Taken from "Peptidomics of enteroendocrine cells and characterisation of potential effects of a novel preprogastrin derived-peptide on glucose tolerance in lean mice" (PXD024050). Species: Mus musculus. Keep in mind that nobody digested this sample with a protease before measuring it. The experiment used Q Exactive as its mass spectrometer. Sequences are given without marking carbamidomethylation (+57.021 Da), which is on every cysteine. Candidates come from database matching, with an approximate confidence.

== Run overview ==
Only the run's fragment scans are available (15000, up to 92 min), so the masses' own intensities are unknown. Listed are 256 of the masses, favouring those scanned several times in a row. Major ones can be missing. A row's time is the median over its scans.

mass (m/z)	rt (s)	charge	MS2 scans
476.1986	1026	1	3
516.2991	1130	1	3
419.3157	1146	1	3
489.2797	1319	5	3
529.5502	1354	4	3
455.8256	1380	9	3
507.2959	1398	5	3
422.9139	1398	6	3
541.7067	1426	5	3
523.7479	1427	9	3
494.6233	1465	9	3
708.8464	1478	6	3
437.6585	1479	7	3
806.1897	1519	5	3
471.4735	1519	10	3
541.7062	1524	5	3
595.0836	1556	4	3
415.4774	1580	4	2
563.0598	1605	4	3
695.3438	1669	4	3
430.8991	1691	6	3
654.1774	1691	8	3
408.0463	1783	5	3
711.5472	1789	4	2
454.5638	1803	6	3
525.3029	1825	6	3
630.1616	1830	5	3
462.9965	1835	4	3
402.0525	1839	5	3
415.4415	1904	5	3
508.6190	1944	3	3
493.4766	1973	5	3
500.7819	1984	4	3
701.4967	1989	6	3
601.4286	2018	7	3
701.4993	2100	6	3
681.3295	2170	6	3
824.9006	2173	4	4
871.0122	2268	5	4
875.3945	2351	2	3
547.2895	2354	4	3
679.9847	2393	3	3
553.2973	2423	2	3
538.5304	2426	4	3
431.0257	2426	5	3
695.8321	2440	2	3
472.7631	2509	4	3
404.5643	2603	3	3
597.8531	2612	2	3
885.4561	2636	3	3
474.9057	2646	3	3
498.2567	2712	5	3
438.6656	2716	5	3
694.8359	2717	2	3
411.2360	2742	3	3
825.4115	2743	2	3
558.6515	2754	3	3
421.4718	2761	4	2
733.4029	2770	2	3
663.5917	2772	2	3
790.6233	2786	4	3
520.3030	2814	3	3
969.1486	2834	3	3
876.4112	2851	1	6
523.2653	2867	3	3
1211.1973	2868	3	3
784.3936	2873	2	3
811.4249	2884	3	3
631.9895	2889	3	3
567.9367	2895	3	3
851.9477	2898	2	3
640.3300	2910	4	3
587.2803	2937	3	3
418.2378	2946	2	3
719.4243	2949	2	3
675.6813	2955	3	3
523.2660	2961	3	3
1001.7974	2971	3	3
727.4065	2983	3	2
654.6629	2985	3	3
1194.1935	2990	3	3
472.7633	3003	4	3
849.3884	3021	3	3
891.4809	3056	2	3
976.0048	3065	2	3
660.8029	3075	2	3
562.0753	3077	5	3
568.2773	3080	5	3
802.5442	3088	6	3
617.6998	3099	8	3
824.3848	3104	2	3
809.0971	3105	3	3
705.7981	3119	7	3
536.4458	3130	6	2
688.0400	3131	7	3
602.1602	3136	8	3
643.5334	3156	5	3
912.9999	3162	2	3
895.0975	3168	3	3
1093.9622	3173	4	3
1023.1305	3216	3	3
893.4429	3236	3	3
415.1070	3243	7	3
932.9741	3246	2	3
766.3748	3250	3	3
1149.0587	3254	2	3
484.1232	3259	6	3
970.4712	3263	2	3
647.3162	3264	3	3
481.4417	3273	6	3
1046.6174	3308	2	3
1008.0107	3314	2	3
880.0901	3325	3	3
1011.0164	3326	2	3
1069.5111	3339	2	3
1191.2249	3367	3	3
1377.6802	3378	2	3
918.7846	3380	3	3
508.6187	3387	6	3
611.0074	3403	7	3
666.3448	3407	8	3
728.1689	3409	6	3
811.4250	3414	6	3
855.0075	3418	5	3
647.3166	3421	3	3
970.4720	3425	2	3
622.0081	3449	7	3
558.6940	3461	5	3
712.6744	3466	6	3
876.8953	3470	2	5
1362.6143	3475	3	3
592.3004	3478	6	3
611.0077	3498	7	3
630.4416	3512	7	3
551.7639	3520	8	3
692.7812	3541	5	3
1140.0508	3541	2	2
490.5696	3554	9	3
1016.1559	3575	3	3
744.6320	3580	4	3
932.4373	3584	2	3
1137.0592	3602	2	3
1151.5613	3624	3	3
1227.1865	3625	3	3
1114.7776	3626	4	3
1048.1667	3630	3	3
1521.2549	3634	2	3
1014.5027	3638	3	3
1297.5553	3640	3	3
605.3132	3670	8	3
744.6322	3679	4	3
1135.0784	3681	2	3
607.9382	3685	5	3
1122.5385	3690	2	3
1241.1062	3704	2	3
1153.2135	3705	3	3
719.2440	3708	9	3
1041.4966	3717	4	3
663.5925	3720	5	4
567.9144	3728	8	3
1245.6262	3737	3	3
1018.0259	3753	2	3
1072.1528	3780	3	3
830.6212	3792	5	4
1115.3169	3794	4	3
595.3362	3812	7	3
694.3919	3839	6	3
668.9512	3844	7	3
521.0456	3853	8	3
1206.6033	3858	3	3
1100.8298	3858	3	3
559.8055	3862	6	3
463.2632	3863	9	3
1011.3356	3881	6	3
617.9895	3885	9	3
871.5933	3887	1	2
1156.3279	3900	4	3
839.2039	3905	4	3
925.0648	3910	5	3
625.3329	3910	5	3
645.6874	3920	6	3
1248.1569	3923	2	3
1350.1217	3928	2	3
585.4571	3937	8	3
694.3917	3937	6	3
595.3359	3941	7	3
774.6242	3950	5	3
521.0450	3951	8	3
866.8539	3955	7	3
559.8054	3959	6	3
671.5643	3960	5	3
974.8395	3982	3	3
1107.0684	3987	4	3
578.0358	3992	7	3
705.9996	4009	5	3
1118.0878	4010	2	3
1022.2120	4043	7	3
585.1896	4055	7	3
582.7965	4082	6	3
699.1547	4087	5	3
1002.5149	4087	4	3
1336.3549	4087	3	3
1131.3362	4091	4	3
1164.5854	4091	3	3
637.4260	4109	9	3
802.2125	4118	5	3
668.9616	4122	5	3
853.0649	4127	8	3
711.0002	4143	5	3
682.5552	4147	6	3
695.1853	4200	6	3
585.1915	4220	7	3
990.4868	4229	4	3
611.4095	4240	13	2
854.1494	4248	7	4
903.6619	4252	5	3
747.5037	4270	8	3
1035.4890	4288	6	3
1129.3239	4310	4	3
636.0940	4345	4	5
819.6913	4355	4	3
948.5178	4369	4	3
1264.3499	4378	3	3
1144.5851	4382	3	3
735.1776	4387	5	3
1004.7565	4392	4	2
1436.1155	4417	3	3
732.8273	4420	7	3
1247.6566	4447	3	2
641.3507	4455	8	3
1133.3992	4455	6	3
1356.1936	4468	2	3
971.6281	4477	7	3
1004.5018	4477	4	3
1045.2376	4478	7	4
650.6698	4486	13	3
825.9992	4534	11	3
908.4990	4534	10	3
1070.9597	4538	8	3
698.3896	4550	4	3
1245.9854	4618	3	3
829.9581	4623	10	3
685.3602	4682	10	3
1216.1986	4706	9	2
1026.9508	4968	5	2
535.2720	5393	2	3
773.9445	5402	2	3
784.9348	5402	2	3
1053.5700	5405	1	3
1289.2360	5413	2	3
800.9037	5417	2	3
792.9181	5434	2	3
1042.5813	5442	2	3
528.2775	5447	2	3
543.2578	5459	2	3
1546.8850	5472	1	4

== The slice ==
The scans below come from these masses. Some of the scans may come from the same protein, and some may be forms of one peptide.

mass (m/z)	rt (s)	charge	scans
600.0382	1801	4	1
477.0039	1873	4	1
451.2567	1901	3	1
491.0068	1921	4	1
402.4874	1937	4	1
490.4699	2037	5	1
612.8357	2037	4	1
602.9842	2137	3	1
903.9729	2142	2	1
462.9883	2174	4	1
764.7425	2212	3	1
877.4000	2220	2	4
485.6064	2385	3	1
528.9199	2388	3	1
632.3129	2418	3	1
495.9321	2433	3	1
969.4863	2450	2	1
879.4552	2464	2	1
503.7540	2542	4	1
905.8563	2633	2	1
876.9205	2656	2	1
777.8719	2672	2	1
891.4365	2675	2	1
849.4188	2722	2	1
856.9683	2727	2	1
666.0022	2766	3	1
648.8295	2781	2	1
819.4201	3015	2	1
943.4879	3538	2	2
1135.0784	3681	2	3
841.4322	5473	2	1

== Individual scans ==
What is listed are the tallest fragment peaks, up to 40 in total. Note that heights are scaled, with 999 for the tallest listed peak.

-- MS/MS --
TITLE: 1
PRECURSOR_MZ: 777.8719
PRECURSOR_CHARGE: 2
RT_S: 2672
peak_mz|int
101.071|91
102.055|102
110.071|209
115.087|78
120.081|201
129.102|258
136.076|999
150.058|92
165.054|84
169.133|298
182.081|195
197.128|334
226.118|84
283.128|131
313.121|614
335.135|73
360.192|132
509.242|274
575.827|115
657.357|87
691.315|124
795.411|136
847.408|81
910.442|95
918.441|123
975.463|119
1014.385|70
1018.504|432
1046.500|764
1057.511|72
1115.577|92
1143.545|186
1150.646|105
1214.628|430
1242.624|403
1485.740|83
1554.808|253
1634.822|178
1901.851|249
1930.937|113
Peptide: GNYAERVGAGAPVYM
P(correct): 99%
Protein: Histone H2A type 2-A (Hist2h2aa1, Q6GSS7) (or a close relative)
Matched peaks: 136.076 Imm-Y, 1046.500 b11, 313.121 y2, 1018.504 a11, 1214.628 a13, 1242.624 b13, 197.128 internal PV, 169.133 internal PV-CO, 509.242 y4, 1143.545 b12, 360.192 internal PVY, 691.315 b6, 918.441 b9, 975.463 b10, 102.055 Imm-E, 150.058 y1, 226.118 internal GAP, 847.408 b8, 335.135 b3

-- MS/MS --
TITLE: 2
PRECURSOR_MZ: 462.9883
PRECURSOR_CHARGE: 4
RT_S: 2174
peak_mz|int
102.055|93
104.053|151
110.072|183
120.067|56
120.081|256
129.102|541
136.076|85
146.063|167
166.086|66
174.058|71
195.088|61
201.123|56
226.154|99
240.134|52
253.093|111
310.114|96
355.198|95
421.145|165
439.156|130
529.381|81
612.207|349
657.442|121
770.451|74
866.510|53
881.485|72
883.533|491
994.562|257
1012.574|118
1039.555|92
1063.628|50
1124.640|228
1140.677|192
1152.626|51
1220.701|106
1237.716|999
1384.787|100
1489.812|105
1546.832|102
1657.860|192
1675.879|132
Peptide: [Acetyl]-MEGHDPKEPEQLRKL
P(correct): 99%
Protein: a variant or close relative of Heterogeneous nuclear ribonucleoprotein A3 (Hnrnpa3, Q8BG05)
Matched peaks: 1237.716 y10, 883.533 y7, 612.207 b5, 994.562 y8-H2O, 1657.860 y14-H2O, 1140.677 y9, 110.072 Imm-H, 146.063 a1, 104.053 Imm-M, 1675.879 y14, 439.156 internal EGHD, 657.442 y5, 1012.574 y8, 253.093 internal HD, 1220.701 y10-NH3, 1489.812 y12, 1546.832 y13, 226.154 internal PK, 310.114 internal GHD, 355.198 internal PKE, 102.055 Imm-E, 529.381 y4, 174.058 b1, 195.088 internal GH, 866.510 y7-NH3

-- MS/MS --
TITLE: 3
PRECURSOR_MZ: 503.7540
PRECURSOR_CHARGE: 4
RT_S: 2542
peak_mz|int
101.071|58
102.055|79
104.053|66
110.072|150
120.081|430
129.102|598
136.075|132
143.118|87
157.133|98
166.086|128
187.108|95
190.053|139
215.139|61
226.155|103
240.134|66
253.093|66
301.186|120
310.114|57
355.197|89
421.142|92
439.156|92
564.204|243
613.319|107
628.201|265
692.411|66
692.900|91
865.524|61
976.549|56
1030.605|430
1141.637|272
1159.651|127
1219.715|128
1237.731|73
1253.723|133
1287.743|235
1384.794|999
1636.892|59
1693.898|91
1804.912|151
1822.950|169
Peptide: [Acetyl]-M[Oxidation]EGHDPKEPEQLRKLF
P(correct): 99%
Protein: a variant or close relative of Heterogeneous nuclear ribonucleoprotein A3 (Hnrnpa3, Q8BG05)
Matched peaks: 1384.794 y11, 1030.605 y8, 120.081 Imm-F, 1141.637 y9-H2O, 628.201 b5, 564.204 b5-CH4SO, 1287.743 y10, 1822.950 y15, 110.072 Imm-H, 190.053 b1, 166.086 y1, 1159.651 y9, 226.155 y5+++, 439.156 internal EGHD, 692.900 y11++, 1693.898 y14, 355.197 internal PKE, 102.055 Imm-E, 253.093 internal HD, 104.053 Imm-M, 1636.892 y13, 101.071 Imm-Q, 310.114 internal GHD

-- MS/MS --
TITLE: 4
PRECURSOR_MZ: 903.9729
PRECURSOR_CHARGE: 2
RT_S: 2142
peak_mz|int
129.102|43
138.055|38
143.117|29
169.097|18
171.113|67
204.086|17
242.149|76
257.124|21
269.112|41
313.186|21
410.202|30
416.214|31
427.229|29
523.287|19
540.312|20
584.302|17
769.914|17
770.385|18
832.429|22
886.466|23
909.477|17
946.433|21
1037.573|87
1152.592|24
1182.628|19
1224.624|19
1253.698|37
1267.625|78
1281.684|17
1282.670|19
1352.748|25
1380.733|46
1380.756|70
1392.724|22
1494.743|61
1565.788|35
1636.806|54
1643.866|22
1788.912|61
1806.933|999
Peptide: VAAANIDDKRQVVSASY
P(correct): 99%
Protein: PDZ and LIM domain protein 3 (Pdlim3, O70209)
Matched peaks: 1806.933 parent, 1037.573 y9, 1267.625 y11, 242.149 b3, 1380.756 b13, 171.113 b2, 1494.743 y13, 269.112 y2, 1253.698 a12, 1565.788 y14, 410.202 b5-NH3, 427.229 b5, 143.117 a2, 1152.592 y10, 313.186 b4, 257.124 internal AAN, 540.312 b6, 1182.628 b11, 523.287 b6-NH3, 769.914 b15++, 909.477 y8, 1281.684 b12

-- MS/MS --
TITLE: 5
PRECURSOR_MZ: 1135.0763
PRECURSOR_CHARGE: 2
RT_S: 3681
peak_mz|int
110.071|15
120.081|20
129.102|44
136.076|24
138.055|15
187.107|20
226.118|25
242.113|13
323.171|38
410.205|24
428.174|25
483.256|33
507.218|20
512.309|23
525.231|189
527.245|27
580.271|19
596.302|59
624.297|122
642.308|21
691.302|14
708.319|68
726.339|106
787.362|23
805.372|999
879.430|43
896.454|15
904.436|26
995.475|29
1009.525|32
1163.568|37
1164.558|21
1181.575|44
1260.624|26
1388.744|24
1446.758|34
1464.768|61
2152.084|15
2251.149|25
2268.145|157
Peptide: GLIPGSLQNEPTASVPPQSDVY
P(correct): 60%
Protein: PDZ and LIM domain protein 3 (Pdlim3, O70209), if the peptide is right
Matched peaks: 805.372 y7, 525.231 internal PPQSD, 624.297 internal PPQSDV, 708.319 y6, 1464.768 b15, 323.171 internal PPQ, 1163.568 y11, 1446.758 b15-H2O, 483.256 internal PGSLQ, 1009.525 b10, 527.245 internal PQSDV, 1260.624 y12, 904.436 y8, 226.118 internal PQ, 428.174 internal PQSD, 410.205 internal PPQS, 136.076 Imm-Y, 787.362 y7-H2O, 187.107 internal SV, 691.302 y6-NH3, 242.113 internal PGS

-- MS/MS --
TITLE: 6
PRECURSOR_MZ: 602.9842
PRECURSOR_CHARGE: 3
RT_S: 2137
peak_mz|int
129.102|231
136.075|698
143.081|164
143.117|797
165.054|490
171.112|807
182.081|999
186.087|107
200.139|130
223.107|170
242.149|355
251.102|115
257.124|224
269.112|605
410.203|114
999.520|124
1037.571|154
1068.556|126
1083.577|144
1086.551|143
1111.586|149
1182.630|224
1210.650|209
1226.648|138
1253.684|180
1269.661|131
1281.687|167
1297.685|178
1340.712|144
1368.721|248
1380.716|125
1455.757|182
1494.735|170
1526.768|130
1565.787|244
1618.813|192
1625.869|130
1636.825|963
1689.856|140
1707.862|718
Same neutral mass as scan 4, in a different charge state and at about the same time. Recurring here: scan 4's b2, b3, b11, b12, y2, y9 and y14.
Peptide: VAAANIDDKRQVVSASY
P(correct): 99%
Protein: PDZ and LIM domain protein 3 (Pdlim3, O70209)
Matched peaks: 182.081 y1, 1636.825 y15, 171.112 b2, 143.117 a2, 1707.862 y16, 136.075 Imm-Y, 269.112 y2, 242.149 b3, 1565.787 y14, 257.124 internal AAN, 1182.630 b11, 1618.813 y15-H2O, 1281.687 b12, 143.081 internal AA, 1037.571 y9, 1689.856 y16-H2O, 1625.869 b16, 1380.716 y12, 251.102 y2-H2O, 410.203 b5-NH3, 186.087 internal AN

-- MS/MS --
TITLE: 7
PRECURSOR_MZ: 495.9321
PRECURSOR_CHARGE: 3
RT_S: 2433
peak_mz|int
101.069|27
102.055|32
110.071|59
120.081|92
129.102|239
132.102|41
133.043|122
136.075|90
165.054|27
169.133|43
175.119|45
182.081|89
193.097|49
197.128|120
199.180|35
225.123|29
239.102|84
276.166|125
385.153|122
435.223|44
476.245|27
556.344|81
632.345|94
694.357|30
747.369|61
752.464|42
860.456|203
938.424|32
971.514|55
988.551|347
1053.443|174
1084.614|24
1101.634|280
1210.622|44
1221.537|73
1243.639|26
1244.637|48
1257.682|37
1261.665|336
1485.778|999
Peptide: [Gln->pyro-Glu]-QLCLKIDRAETR
P(correct): 99%
Protein: PDZ and LIM domain protein 3 (Pdlim3, O70209)
Matched peaks: 1485.778 parent, 988.551 y8, 1261.665 y10, 1101.634 y9, 860.456 y7, 276.166 y2, 385.153 b3, 133.043 Imm-C(cam), 197.128 a2, 632.345 y5, 747.369 y6, 1244.637 y10-NH3, 175.119 y1, 1210.622 b10, 102.055 Imm-E, 225.123 b2, 101.069 Imm-Q, 476.245 y4, 1084.614 y9-NH3

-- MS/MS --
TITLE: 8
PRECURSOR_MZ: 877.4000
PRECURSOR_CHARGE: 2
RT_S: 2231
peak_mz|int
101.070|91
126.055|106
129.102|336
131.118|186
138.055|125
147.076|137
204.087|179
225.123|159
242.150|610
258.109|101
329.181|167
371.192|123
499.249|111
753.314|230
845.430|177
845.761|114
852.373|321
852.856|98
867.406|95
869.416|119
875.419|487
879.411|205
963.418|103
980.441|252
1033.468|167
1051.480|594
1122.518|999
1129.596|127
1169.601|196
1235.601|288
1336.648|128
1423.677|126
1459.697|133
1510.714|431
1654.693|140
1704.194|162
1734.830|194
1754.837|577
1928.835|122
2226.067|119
Peptide: no reliable match

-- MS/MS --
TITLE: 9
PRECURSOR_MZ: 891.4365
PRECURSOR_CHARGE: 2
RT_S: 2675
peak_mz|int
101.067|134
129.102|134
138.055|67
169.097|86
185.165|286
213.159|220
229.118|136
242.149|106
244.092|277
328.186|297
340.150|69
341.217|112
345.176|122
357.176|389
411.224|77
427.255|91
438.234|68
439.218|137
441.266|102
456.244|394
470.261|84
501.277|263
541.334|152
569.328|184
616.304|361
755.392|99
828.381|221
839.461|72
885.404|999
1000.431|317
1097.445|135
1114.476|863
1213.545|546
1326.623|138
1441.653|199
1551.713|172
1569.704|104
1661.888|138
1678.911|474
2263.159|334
Peptide: VLQDLVNDGPDDRPAGT
P(correct): 99%
Protein: PDZ and LIM domain protein 3 (Pdlim3, O70209)
Matched peaks: 885.404 y9, 1114.476 y11, 1213.545 y12, 456.244 b4, 357.176 internal LQD, 616.304 y6, 1000.431 y10, 328.186 internal DLV, 185.165 a2, 244.092 internal QD, 501.277 y5, 828.381 y8, 213.159 b2, 1441.653 y14, 569.328 b5, 1551.713 y15-H2O, 541.334 a5, 1326.623 y13, 439.218 b4-NH3, 229.118 internal DL, 1097.445 y11-NH3, 345.176 y4, 341.217 b3, 242.149 internal LQ, 1569.704 y15, 169.097 internal PA, 470.261 internal LQDL, 438.234 b4-H2O

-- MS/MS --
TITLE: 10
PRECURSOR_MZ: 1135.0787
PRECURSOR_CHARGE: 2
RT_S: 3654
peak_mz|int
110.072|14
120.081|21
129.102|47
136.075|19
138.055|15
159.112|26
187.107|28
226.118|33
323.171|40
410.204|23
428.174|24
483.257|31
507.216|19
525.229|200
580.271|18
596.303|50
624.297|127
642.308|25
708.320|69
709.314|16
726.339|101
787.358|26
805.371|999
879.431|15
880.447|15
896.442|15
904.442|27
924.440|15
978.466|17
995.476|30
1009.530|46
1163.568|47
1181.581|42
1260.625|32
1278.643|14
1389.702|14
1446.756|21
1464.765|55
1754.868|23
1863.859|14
Peptide: GLIPGSLQNEPTASVPPQSDVY
P(correct): 60%
Protein: PDZ and LIM domain protein 3 (Pdlim3, O70209), if the peptide is right
Matched peaks: 805.371 y7, 525.229 internal PPQSD, 624.297 internal PPQSDV, 708.320 y6, 1464.765 b15, 1163.568 y11, 1009.530 b10, 323.171 internal PPQ, 226.118 internal PQ, 1260.625 y12, 483.257 internal PGSLQ, 187.107 internal SV, 904.442 y8, 159.112 internal SV-CO, 787.358 y7-H2O, 410.204 internal PPQS, 1446.756 b15-H2O, 136.075 Imm-Y

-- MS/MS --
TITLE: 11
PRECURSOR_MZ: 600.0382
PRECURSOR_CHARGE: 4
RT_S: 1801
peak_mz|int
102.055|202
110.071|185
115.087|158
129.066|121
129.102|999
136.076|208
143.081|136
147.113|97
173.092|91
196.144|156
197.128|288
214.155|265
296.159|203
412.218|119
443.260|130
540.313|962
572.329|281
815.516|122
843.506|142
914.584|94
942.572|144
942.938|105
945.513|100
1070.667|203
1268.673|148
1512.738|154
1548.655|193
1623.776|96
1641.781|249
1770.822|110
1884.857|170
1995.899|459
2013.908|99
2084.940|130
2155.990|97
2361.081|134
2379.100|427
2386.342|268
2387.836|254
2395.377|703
Peptide: QIAAENEEDEHSVNYKPPAQK
P(correct): 99%
Protein: Rho GDP-dissociation inhibitor 1 (Arhgdia, Q99PT1)
Matched peaks: 129.102 y1-H2O, 540.313 y5, 1995.899 y17-H2O, 214.155 a2, 1641.781 y14, 136.076 Imm-Y, 296.159 b3-NH3, 102.055 Imm-E, 1548.655 b14-H2O, 110.071 Imm-H, 1884.857 y16, 115.087 internal AA-CO, 1512.738 y13, 1268.673 y11, 143.081 internal AA, 443.260 y4, 2084.940 y18, 1770.822 y15, 942.938 y16++, 945.513 y8, 2013.908 y17, 2155.990 y19, 147.113 y1, 1623.776 y14-H2O

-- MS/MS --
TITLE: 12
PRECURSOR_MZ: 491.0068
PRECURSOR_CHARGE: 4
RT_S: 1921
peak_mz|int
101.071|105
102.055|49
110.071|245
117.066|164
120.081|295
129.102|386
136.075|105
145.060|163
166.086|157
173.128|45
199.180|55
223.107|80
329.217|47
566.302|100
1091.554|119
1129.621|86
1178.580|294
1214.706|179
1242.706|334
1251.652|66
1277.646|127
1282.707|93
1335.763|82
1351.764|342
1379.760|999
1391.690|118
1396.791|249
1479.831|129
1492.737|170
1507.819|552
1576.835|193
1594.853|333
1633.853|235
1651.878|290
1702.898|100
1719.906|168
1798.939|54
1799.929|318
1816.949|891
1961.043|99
Peptide: GSPTRPNPPVRNLHQSGF
P(correct): 90%
Protein: Dihydropyrimidinase-related protein 3 (Dpysl3, Q62188)
Matched peaks: 1816.949 y16, 1799.929 y16-NH3, 120.081 Imm-F, 1651.878 b15, 110.071 Imm-H, 1633.853 b15-H2O, 1719.906 y15, 117.066 a2, 145.060 b2, 166.086 y1, 101.071 Imm-Q, 566.302 internal PTRPN, 223.107 y2, 1251.652 y11, 1798.939 y16-H2O

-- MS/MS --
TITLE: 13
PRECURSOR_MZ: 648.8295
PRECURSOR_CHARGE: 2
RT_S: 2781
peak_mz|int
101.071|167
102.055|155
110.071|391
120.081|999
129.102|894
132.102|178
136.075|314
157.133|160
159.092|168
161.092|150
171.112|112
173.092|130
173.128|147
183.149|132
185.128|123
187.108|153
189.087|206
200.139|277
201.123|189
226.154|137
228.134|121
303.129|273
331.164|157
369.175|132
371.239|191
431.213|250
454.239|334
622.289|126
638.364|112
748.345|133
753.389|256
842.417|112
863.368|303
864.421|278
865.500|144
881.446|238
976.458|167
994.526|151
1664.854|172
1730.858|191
Peptide: TSNIQDALHGQL
P(correct): 99%
Protein: PDZ and LIM domain protein 3 (Pdlim3, O70209)
Matched peaks: 110.071 Imm-H, 454.239 y4, 864.421 y8-NH3, 303.129 b3, 753.389 y7, 881.446 y8, 189.087 b2, 132.102 y1, 101.071 Imm-Q, 994.526 y9, 161.092 a2, 638.364 y6

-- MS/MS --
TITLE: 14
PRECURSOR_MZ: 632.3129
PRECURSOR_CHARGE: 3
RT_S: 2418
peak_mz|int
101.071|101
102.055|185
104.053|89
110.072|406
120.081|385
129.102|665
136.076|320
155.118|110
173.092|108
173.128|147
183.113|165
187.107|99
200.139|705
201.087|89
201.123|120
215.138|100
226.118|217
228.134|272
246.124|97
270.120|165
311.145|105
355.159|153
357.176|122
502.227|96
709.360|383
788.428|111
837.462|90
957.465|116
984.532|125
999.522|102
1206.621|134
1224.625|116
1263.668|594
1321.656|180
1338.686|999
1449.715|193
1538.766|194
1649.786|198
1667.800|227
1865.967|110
Peptide: NLEAEPQEFKPIGTAHN
P(correct): 90%
Protein: PDZ and LIM domain protein 3 (Pdlim3, O70209)
Matched peaks: 1338.686 y12, 200.139 a2, 110.072 Imm-H, 120.081 Imm-F, 709.360 y7, 228.134 b2, 1667.800 y15, 226.118 internal PQ, 1649.786 y15-H2O, 1538.766 y14, 1449.715 y13-H2O, 102.055 Imm-E, 1321.656 y12-NH3, 270.120 y2, 355.159 internal EPQ, 984.532 y9, 357.176 b3, 173.092 internal TA, 101.071 Imm-Q, 502.227 internal PQEF, 837.462 y8, 201.087 internal EA

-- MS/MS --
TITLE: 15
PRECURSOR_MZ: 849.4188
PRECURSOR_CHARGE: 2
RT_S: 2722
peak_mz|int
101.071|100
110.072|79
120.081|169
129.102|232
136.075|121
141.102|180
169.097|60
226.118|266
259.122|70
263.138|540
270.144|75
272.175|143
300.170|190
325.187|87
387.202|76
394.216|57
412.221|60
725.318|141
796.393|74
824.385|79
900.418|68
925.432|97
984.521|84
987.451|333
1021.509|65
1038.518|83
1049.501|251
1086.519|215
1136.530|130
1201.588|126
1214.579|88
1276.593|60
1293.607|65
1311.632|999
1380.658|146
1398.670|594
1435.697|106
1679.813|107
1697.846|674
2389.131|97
Peptide: LWSPQVSEDGKAHPF
P(correct): 99%
Protein: PDZ and LIM domain protein 3 (Pdlim3, O70209)
Matched peaks: 1311.632 y12, 1398.670 y13, 263.138 y2, 987.451 y9, 226.118 internal PQ, 1086.519 y10, 300.170 b2, 120.081 Imm-F, 1380.658 y13-H2O, 272.175 a2, 1435.697 b13, 101.071 Imm-Q, 1214.579 y11, 325.187 internal PQV, 110.072 Imm-H, 387.202 b3, 900.418 y8, 412.221 internal SPQV

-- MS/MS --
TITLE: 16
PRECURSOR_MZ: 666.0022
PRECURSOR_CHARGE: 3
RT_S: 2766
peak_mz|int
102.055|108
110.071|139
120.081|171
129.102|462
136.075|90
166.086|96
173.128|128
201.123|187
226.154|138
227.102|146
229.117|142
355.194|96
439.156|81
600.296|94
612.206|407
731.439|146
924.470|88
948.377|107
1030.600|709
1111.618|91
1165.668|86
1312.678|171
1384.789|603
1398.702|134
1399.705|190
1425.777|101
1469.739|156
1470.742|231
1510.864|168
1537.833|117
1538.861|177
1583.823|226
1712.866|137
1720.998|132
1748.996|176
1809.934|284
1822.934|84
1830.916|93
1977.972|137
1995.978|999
Relative to scan 3, the neutral mass is about 16.00 Da lighter. Recurring here: scan 3's y1, y8, y11 and y15. Moved by the same mass: that scan's b5 to 612.206.
Peptide: [Acetyl]-MEGHDPKEPEQLRKLF
P(correct): 90%
Protein: a variant or close relative of Heterogeneous nuclear ribonucleoprotein A3 (Hnrnpa3, Q8BG05)
Matched peaks: 1995.978 parent, 1030.600 y8, 1384.789 y11, 612.206 b5, 120.081 Imm-F, 110.071 Imm-H, 102.055 Imm-E, 948.377 b8-H2O, 355.194 internal PKE, 166.086 y1, 1830.916 b15, 1822.934 y15, 439.156 internal EGHD

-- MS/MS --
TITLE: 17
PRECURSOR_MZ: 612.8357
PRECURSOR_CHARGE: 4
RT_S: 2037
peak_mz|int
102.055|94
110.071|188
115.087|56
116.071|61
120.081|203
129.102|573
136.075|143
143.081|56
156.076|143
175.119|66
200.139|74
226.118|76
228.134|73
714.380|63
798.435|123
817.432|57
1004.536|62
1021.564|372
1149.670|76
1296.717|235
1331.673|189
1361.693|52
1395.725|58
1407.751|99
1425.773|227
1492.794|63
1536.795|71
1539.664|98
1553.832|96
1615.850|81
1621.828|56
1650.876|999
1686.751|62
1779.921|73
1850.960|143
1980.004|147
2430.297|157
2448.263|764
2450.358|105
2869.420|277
Peptide: KINLEAEPQEFKPIGTAHNRR
P(correct): 99%
Protein: PDZ and LIM domain protein 3 (Pdlim3, O70209)
Matched peaks: 1650.876 y14, 1021.564 y9, 1296.717 y11, 1425.773 y12, 120.081 Imm-F, 110.071 Imm-H, 1980.004 y17, 1850.960 y16, 798.435 b7, 1407.751 y12-H2O, 1553.832 y13, 102.055 Imm-E, 1149.670 y10, 226.118 internal PQ, 200.139 internal IN-CO, 228.134 internal IN, 1779.921 y15, 1536.795 y13-NH3, 175.119 y1, 714.380 b12++, 1004.536 y9-NH3, 817.432 y14-NH3++

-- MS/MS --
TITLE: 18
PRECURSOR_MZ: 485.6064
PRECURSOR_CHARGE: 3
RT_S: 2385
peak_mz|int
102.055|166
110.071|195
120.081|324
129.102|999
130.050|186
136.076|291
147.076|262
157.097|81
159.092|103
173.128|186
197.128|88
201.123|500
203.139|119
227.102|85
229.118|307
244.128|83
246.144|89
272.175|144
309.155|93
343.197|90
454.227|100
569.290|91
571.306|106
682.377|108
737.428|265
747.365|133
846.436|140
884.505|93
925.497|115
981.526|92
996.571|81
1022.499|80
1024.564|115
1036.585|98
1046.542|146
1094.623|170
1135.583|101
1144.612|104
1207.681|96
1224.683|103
Peptide: VEVKDPEDKVILA
P(correct): 80%
Protein: Transmembrane emp24 domain-containing protein 9 (Tmed9, Q99KF1), if the peptide is right
Matched peaks: 201.123 a2, 229.118 b2, 102.055 Imm-E, 203.139 y2, 571.306 b5, 884.505 y8, 981.526 y9-H2O, 1022.499 b9-H2O

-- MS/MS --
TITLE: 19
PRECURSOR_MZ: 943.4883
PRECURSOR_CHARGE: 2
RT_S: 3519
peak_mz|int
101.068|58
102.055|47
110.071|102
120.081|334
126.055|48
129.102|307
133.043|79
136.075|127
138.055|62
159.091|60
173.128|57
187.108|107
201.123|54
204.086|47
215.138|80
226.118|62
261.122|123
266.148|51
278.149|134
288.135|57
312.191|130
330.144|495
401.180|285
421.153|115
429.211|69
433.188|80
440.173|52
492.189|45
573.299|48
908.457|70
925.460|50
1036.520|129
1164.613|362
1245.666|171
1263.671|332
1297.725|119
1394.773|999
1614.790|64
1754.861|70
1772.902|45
Peptide: [Acetyl]-AFCAPPAYLTHQQKVL
P(correct): 90%
Protein: NADH dehydrogenase [ubiquinone] 1 beta subcomplex subunit 9 (Ndufb9, Q9CQJ8)
Matched peaks: 1394.773 y12, 120.081 Imm-F, 136.075 Imm-Y, 261.122 b2, 1297.725 y11, 421.153 b3, 110.071 Imm-H, 133.043 Imm-C(cam), 1754.861 b15, 429.211 internal PPAY, 266.148 internal APP, 492.189 b4, 1772.902 y15

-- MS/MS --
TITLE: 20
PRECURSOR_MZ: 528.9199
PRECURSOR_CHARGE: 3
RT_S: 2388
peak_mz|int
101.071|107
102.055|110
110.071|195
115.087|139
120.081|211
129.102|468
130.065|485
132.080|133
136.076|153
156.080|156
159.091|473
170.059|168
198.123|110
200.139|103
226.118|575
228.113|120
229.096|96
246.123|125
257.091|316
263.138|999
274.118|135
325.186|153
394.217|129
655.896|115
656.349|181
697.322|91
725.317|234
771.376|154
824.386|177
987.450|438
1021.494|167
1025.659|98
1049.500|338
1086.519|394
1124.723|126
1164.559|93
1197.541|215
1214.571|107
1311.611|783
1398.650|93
Compared with scan 15, the neutral mass is about 113.09 Da lighter. The peaks in common include that scan's y2, y9, y10, y11 and y13. Moved by the same mass: scan 15's b3 to 274.118 (b2 here).
Peptide: WSPQVSEDGKAHPF
P(correct): 99%
Protein: PDZ and LIM domain protein 3 (Pdlim3, O70209)
Matched peaks: 263.138 y2, 226.118 internal PQ, 159.091 Imm-W, 987.450 y9, 1086.519 y10, 1197.541 y11-NH3, 120.081 Imm-F, 110.071 Imm-H, 656.349 y6, 771.376 y7, 325.186 internal PQV, 274.118 b2, 394.217 internal GKAH, 246.123 a2, 198.123 internal PQ-CO, 102.055 Imm-E, 1214.571 y11, 101.071 Imm-Q, 200.139 internal KA, 1398.650 y13

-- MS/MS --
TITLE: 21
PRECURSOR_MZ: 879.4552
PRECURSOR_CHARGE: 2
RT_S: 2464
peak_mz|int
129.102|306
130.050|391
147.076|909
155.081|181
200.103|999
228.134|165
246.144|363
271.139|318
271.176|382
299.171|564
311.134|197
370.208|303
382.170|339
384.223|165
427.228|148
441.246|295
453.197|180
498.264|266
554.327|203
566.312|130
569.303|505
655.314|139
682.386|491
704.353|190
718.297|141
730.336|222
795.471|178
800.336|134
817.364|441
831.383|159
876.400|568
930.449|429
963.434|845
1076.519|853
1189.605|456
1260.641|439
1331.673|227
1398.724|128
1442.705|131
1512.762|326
Peptide: GAAVQAAILSGDKSENVQ
P(correct): 99%
Protein: Heat shock cognate 71 kDa protein (Hspa8, P63017)
Matched peaks: 200.103 b3, 147.076 y1, 1076.519 y10, 963.434 y9, 876.400 y8, 299.171 b4, 569.303 b7, 682.386 b8, 1189.605 y11, 1260.641 y12, 130.050 y1-NH3, 271.176 a4, 246.144 y2, 1512.762 b16, 271.139 internal QAA, 370.208 internal AAVQ, 498.264 b6, 1331.673 y13, 704.353 y6, 795.471 b9, 228.134 y2-H2O, 384.223 internal QAAI, 427.228 b5, 1442.705 y14-NH3, 1398.724 b15

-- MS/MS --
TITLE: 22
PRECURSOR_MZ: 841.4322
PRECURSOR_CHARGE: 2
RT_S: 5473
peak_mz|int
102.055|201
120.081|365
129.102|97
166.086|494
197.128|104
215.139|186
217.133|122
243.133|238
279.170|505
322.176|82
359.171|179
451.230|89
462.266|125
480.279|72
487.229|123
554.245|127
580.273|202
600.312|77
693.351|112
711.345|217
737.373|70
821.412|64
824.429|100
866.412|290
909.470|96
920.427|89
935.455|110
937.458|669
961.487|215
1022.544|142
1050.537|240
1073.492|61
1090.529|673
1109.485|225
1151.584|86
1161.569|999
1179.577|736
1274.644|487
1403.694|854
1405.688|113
Peptide: [Gln->pyro-Glu]-QLPFNQLHEALELF
P(correct): 99%
Protein: Alcohol dehydrogenase 6A (class V) (Adh6a, E9Q5Z6)
Matched peaks: 1161.569 b10, 1403.694 b12, 1090.529 b9, 279.170 y2, 166.086 y1, 1274.644 b11, 120.081 Imm-F, 243.133 internal LE, 711.345 b6, 961.487 b8, 102.055 Imm-E, 215.139 internal LE-CO, 359.171 internal PFN, 487.229 internal PFNQ, 693.351 b12-H2O++, 197.128 a2, 824.429 b7, 451.230 b4-H2O, 322.176 b3, 600.312 internal PFNQL, 737.373 internal PFNQLH

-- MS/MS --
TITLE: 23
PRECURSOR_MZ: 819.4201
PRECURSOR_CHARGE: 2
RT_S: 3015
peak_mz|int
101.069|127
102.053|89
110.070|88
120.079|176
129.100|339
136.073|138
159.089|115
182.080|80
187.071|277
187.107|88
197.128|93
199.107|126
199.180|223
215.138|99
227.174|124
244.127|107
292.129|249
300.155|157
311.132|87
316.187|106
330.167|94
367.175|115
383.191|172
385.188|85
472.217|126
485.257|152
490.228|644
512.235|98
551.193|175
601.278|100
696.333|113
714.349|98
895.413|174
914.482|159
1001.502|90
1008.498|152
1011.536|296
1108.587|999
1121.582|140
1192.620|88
Peptide: IIEESGEHIIAGAGEL
P(correct): 90%
Protein: Elongation factor 2 (Eef2, P58252)
Matched peaks: 199.180 a2, 895.413 b8, 300.155 y3-H2O, 485.257 b4, 1008.498 b9, 1121.582 b10, 227.174 b2, 102.053 Imm-E, 1192.620 b11, 110.070 Imm-H

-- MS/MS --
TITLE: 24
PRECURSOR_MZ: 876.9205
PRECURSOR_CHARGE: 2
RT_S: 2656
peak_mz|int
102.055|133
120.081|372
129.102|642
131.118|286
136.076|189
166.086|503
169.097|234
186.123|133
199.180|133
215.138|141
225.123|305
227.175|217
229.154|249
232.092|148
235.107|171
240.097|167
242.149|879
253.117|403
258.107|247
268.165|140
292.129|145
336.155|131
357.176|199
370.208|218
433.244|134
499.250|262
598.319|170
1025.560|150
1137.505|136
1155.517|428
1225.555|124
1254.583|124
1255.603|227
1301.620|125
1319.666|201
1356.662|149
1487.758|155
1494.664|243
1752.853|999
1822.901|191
Peptide: IQQEVGKLEDDTSGSF
P(correct): 99%
Protein: Protein transport protein Sec16A (Sec16a, E9QAT4)
Matched peaks: 242.149 b2, 166.086 y1, 1155.517 y11, 253.117 y2, 120.081 Imm-F, 225.123 b2-NH3, 499.250 b4, 258.107 internal QE, 1494.664 y14-NH3, 1255.603 b11, 370.208 b3, 357.176 internal QEV, 235.107 y2-H2O, 598.319 b5, 240.097 internal QE-H2O, 1025.560 b9, 1356.662 b12, 232.092 internal SGS, 292.129 y3-H2O, 1137.505 y11-H2O, 102.055 Imm-E, 186.123 internal GK, 1254.583 y12

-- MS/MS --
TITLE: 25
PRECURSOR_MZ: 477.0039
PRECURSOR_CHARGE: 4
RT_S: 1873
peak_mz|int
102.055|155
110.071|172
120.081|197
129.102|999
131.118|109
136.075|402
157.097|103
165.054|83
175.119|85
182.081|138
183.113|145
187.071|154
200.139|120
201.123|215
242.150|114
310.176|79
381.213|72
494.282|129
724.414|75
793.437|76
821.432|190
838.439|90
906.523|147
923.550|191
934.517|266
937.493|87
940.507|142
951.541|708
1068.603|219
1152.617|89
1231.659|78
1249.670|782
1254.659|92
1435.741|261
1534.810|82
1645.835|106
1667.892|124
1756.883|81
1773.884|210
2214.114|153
Peptide: IQEVGEPSKEEKAVAKY
P(correct): 99%
Protein: Translocation protein SEC62 (Sec62, Q8BU14)
Matched peaks: 1249.670 y11, 136.075 Imm-Y, 1435.741 y13, 1773.884 y16-H2O, 102.055 Imm-E, 182.081 y1, 242.150 b2, 1645.835 y15-H2O, 1152.617 y10, 937.493 y8, 1534.810 y14, 310.176 y2, 1231.659 y11-H2O, 381.213 y3

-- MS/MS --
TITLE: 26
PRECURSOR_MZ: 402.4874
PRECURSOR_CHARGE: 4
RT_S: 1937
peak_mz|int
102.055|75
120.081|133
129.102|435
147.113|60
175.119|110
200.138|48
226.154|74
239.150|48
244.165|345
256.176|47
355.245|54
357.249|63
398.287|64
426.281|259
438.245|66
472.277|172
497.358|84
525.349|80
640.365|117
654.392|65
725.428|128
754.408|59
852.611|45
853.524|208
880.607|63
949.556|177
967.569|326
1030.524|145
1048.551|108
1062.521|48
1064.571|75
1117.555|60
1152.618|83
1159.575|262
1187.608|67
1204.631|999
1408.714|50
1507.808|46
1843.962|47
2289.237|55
Peptide: VRVAVEAKNPADLPK
P(correct): 99%
Protein: Elongation factor 2 (Eef2, P58252)
Matched peaks: 129.102 y1-H2O, 244.165 y2, 967.569 b9, 426.281 b4, 853.524 b8, 949.556 b9-H2O, 472.277 y4, 120.081 b2-NH3++, 725.428 b7, 640.365 y6, 497.358 a5, 525.349 b5, 102.055 Imm-E, 1064.571 y10-H2O, 226.154 y2-H2O, 654.392 b6, 398.287 a4, 357.249 y3, 147.113 y1, 754.408 y7, 355.245 b3, 200.138 internal AK, 239.150 b2-NH3, 256.176 b2

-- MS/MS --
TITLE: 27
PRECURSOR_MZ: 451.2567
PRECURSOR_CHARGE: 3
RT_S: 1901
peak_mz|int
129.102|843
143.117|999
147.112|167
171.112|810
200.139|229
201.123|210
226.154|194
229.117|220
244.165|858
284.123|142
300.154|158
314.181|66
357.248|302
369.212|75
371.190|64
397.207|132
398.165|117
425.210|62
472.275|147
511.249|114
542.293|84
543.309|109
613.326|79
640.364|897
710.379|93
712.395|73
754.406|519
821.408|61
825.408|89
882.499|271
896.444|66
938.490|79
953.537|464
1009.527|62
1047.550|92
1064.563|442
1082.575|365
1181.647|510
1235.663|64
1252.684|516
Relative to scan 26, this peptide measures about 255.17 Da lighter. Shared peaks include that scan's y1, y2, y3, y4, y6 and y7. Shifted by that mass: that scan's b4 to 171.112 (b2 here), b9 to 712.395 (b7 here).
Peptide: VAVEAKNPADLPK
P(correct): 99%
Protein: Elongation factor 2 (Eef2, P58252)
Matched peaks: 143.117 a2, 640.364 y6, 244.165 y2, 129.102 y1-H2O, 171.112 b2, 754.406 y7, 1252.684 y12, 1181.647 y11, 953.537 y9, 1064.563 y10-H2O, 1082.575 y10, 357.248 y3, 882.499 y8, 200.139 internal AK, 229.117 internal VE, 201.123 internal VE-CO, 226.154 y2-H2O, 147.112 y1, 300.154 internal AVE, 472.275 y4, 284.123 internal PAD, 397.207 internal PADL, 398.165 internal NPAD, 543.309 y5, 712.395 b7, 314.181 internal AKN, 371.190 internal AVEA, 1235.663 y12-NH3

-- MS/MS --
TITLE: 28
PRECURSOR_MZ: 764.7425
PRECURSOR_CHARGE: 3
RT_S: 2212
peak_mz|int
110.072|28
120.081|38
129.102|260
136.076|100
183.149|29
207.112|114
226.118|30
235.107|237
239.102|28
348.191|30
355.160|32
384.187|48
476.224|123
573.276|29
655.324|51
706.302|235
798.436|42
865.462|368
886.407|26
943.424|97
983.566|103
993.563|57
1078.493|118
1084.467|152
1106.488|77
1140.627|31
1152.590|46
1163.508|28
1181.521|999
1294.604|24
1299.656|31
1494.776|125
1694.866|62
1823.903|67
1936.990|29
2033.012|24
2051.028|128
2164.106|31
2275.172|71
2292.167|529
Compared with scan 17, this peptide measures about 156.11 Da lighter. Recurring here: scan 17's b7. Moved by the same mass: that scan's y9 to 865.462 (y8 here), y10 to 993.563 (y9 here), y11 to 1140.627 (y10 here), y14 to 1494.776 (y13 here), y16 to 1694.866 (y15 here).
Peptide: KINLEAEPQEFKPIGTAHNR
P(correct): 99%
Protein: PDZ and LIM domain protein 3 (Pdlim3, O70209)
Matched peaks: 865.462 y8, 2051.028 y18, 1494.776 y13, 1823.903 y16, 1694.866 y15, 993.563 y9, 655.324 y6, 1152.590 b10, 798.436 b7, 120.081 Imm-F, 355.160 internal EPQ, 2164.106 y19, 1299.656 b11, 1140.627 y10, 1936.990 y17, 110.072 Imm-H, 2033.012 y18-H2O

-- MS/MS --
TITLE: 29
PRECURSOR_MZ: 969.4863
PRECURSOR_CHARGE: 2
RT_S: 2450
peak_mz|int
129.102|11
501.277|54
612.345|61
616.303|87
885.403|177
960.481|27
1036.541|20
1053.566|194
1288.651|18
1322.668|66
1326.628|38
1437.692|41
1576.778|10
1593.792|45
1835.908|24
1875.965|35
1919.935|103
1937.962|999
Against scan 9, this peptide measures about 156.10 Da heavier. The peaks in common include that scan's y5, y6, y9 and y13. Shifted by that mass: scan 9's b4 to 612.345 (b5 here).
Peptide: RVLQDLVNDGPDDRPAGT
P(correct): 90%
Protein: PDZ and LIM domain protein 3 (Pdlim3, O70209)
Matched peaks: 1937.962 parent, 1053.566 b9, 885.403 y9, 616.303 y6, 1322.668 b12, 612.345 b5, 501.277 y5, 1593.792 b14, 1437.692 b13, 1326.628 y13, 960.481 parent-H2O++, 1036.541 b9-NH3, 1576.778 b14-NH3

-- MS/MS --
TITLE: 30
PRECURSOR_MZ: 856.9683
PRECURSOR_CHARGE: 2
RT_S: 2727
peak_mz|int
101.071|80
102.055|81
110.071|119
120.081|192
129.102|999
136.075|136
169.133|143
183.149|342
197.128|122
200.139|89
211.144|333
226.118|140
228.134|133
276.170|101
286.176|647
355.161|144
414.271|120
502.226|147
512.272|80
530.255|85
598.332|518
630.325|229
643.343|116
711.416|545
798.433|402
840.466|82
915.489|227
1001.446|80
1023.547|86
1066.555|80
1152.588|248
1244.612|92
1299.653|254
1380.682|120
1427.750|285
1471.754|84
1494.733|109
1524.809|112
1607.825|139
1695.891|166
Against scan 28, the neutral mass is about 579.28 Da lighter. Recurring here: scan 28's b7, b10 and b11. Moved by the same mass: that scan's y8 to 286.176 (y3 here), y9 to 414.271 (y4 here), y13 to 915.489 (y8 here), y16 to 1244.612 (y11 here), y18 to 1471.754 (y13 here).
Peptide: KINLEAEPQEFKPIG
P(correct): 99%
Protein: PDZ and LIM domain protein 3 (Pdlim3, O70209)
Matched peaks: 286.176 y3, 798.433 b7, 1427.750 b12, 1299.653 b11, 1152.588 b10, 630.325 internal PQEFK, 915.489 y8, 120.081 Imm-F, 502.226 internal PQEF, 355.161 internal EPQ, 414.271 y4, 1524.809 b13, 1244.612 y11, 1023.547 b9, 1471.754 y13, 102.055 Imm-E, 101.071 Imm-Q, 512.272 b9++

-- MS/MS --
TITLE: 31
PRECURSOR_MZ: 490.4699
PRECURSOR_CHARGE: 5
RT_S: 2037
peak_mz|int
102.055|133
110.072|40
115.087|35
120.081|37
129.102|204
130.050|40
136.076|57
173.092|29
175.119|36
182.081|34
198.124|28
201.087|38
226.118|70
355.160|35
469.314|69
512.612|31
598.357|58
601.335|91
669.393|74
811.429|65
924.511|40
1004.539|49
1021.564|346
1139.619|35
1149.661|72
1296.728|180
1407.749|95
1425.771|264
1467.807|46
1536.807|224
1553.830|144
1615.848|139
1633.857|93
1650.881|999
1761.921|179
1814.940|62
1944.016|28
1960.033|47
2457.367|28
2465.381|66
The same neutral mass as scan 17, at another charge and at about the same time. Shared peaks include scan 17's y1, y9, y10, y11, y12, y13 and y14.
Peptide: KINLEAEPQEFKPIGTAHNRR
P(correct): 99%
Protein: PDZ and LIM domain protein 3 (Pdlim3, O70209)
Matched peaks: 1650.881 y14, 1021.564 y9, 1425.771 y12, 1536.807 y13-NH3, 1296.728 y11, 1761.921 y15-H2O, 1553.830 y13, 102.055 Imm-E, 1407.749 y12-H2O, 1633.857 y14-NH3, 669.393 b6, 1149.661 y10, 226.118 internal PQ, 469.314 b4, 811.429 y7, 598.357 b5, 1004.539 y9-NH3, 110.072 Imm-H, 924.511 y8, 201.087 internal EA, 120.081 Imm-F, 175.119 y1, 355.160 internal EPQ, 173.092 internal TA, 198.124 internal PQ-CO

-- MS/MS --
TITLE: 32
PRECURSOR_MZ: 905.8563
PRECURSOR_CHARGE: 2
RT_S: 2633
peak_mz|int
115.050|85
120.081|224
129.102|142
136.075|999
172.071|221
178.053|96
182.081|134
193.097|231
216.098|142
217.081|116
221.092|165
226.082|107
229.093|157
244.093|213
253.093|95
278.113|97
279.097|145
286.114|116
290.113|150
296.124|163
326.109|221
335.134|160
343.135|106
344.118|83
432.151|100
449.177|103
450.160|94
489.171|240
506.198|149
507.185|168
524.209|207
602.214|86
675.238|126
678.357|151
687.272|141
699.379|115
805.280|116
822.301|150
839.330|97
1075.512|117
Peptide: GYNEGGNFGGGNYGGGGNY
P(correct): 90%
Protein: Heterogeneous nuclear ribonucleoprotein A3 (Hnrnpa3, Q8BG05)
Matched peaks: 136.075 Imm-Y, 193.097 a2, 120.081 Imm-F, 172.071 internal GN, 244.093 internal NE, 524.209 y6, 507.185 y6-NH3, 221.092 b2, 296.124 y2, 335.134 b3, 229.093 internal GGN, 822.301 b8-NH3, 279.097 y2-NH3, 216.098 internal NE-CO, 687.272 y7, 182.081 y1, 675.238 b7-NH3, 286.114 internal GGGN, 226.082 internal NE-H2O, 278.113 y2-H2O, 839.330 b8, 450.160 y5-NH3, 115.050 internal GG

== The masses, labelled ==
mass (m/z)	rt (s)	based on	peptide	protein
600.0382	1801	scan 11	QIAAENEEDEHSVNYKPPAQK	Arhgdia
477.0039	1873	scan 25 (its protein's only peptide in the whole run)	IQEVGEPSKEEKAVAKY	Sec62 (rests on one peptide)
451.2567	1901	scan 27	VAVEAKNPADLPK	Eef2
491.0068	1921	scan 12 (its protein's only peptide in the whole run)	GSPTRPNPPVRNLHQSGF	Dpysl3 (rests on one peptide)
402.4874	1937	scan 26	VRVAVEAKNPADLPK	Eef2
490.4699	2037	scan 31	KINLEAEPQEFKPIGTAHNRR	Pdlim3
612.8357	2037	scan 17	KINLEAEPQEFKPIGTAHNRR	Pdlim3
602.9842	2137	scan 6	VAAANIDDKRQVVSASY	Pdlim3
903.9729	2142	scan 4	VAAANIDDKRQVVSASY	Pdlim3
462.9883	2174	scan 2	[Acetyl]-MEGHDPKEPEQLRKL	a variant or close relative of Hnrnpa3
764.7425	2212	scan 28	KINLEAEPQEFKPIGTAHNR	Pdlim3
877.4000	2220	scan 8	unlabelled	-
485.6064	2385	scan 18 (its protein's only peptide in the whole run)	VEVKDPEDKVILA (uncertain)	Tmed9, if the peptide is right (rests on one peptide)
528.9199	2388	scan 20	WSPQVSEDGKAHPF	Pdlim3
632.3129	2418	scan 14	NLEAEPQEFKPIGTAHN	Pdlim3
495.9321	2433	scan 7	[Gln->pyro-Glu]-QLCLKIDRAETR	Pdlim3
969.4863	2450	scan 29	RVLQDLVNDGPDDRPAGT	Pdlim3
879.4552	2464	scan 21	GAAVQAAILSGDKSENVQ	Hspa8
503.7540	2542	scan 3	[Acetyl]-M[Oxidation]EGHDPKEPEQLRKLF	a variant or close relative of Hnrnpa3
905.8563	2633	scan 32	GYNEGGNFGGGNYGGGGNY	Hnrnpa3
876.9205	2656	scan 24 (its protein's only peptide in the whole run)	IQQEVGKLEDDTSGSF	Sec16a (rests on one peptide)
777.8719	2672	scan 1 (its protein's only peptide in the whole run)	GNYAERVGAGAPVYM	Hist2h2aa1 (or a close relative) (rests on one peptide)
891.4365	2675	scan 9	VLQDLVNDGPDDRPAGT	Pdlim3
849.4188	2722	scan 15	LWSPQVSEDGKAHPF	Pdlim3
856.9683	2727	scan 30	KINLEAEPQEFKPIG	Pdlim3
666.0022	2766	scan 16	[Acetyl]-MEGHDPKEPEQLRKLF	a variant or close relative of Hnrnpa3
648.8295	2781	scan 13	TSNIQDALHGQL	Pdlim3
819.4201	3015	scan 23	IIEESGEHIIAGAGEL	Eef2
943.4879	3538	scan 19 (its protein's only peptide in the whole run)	[Acetyl]-AFCAPPAYLTHQQKVL	Ndufb9 (rests on one peptide)
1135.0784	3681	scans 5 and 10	GLIPGSLQNEPTASVPPQSDVY (uncertain)	Pdlim3, if the peptide is right
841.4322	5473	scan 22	[Gln->pyro-Glu]-QLPFNQLHEALELF	Adh6a

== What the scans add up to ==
- Scans 2, 3, 16 and 32: 3 peptides of Heterogeneous nuclear ribonucleoprotein A3 (Hnrnpa3, Q8BG05) or of its close relatives.
- Scans 4, 6, 7, 9, 13, 14, 15, 17, 20, 28, 29, 30 and 31: 11 peptides of PDZ and LIM domain protein 3 (Pdlim3, O70209). These scans cover residues 75-122, 127-143, 152-163 and 206-223 of its 316 residues. Scans 5 and 10 may belong here too.
- Scans 23, 26 and 27: 3 peptides of Elongation factor 2 (Eef2, P58252). These scans cover residues 505-519 and 537-552 of its 858 residues.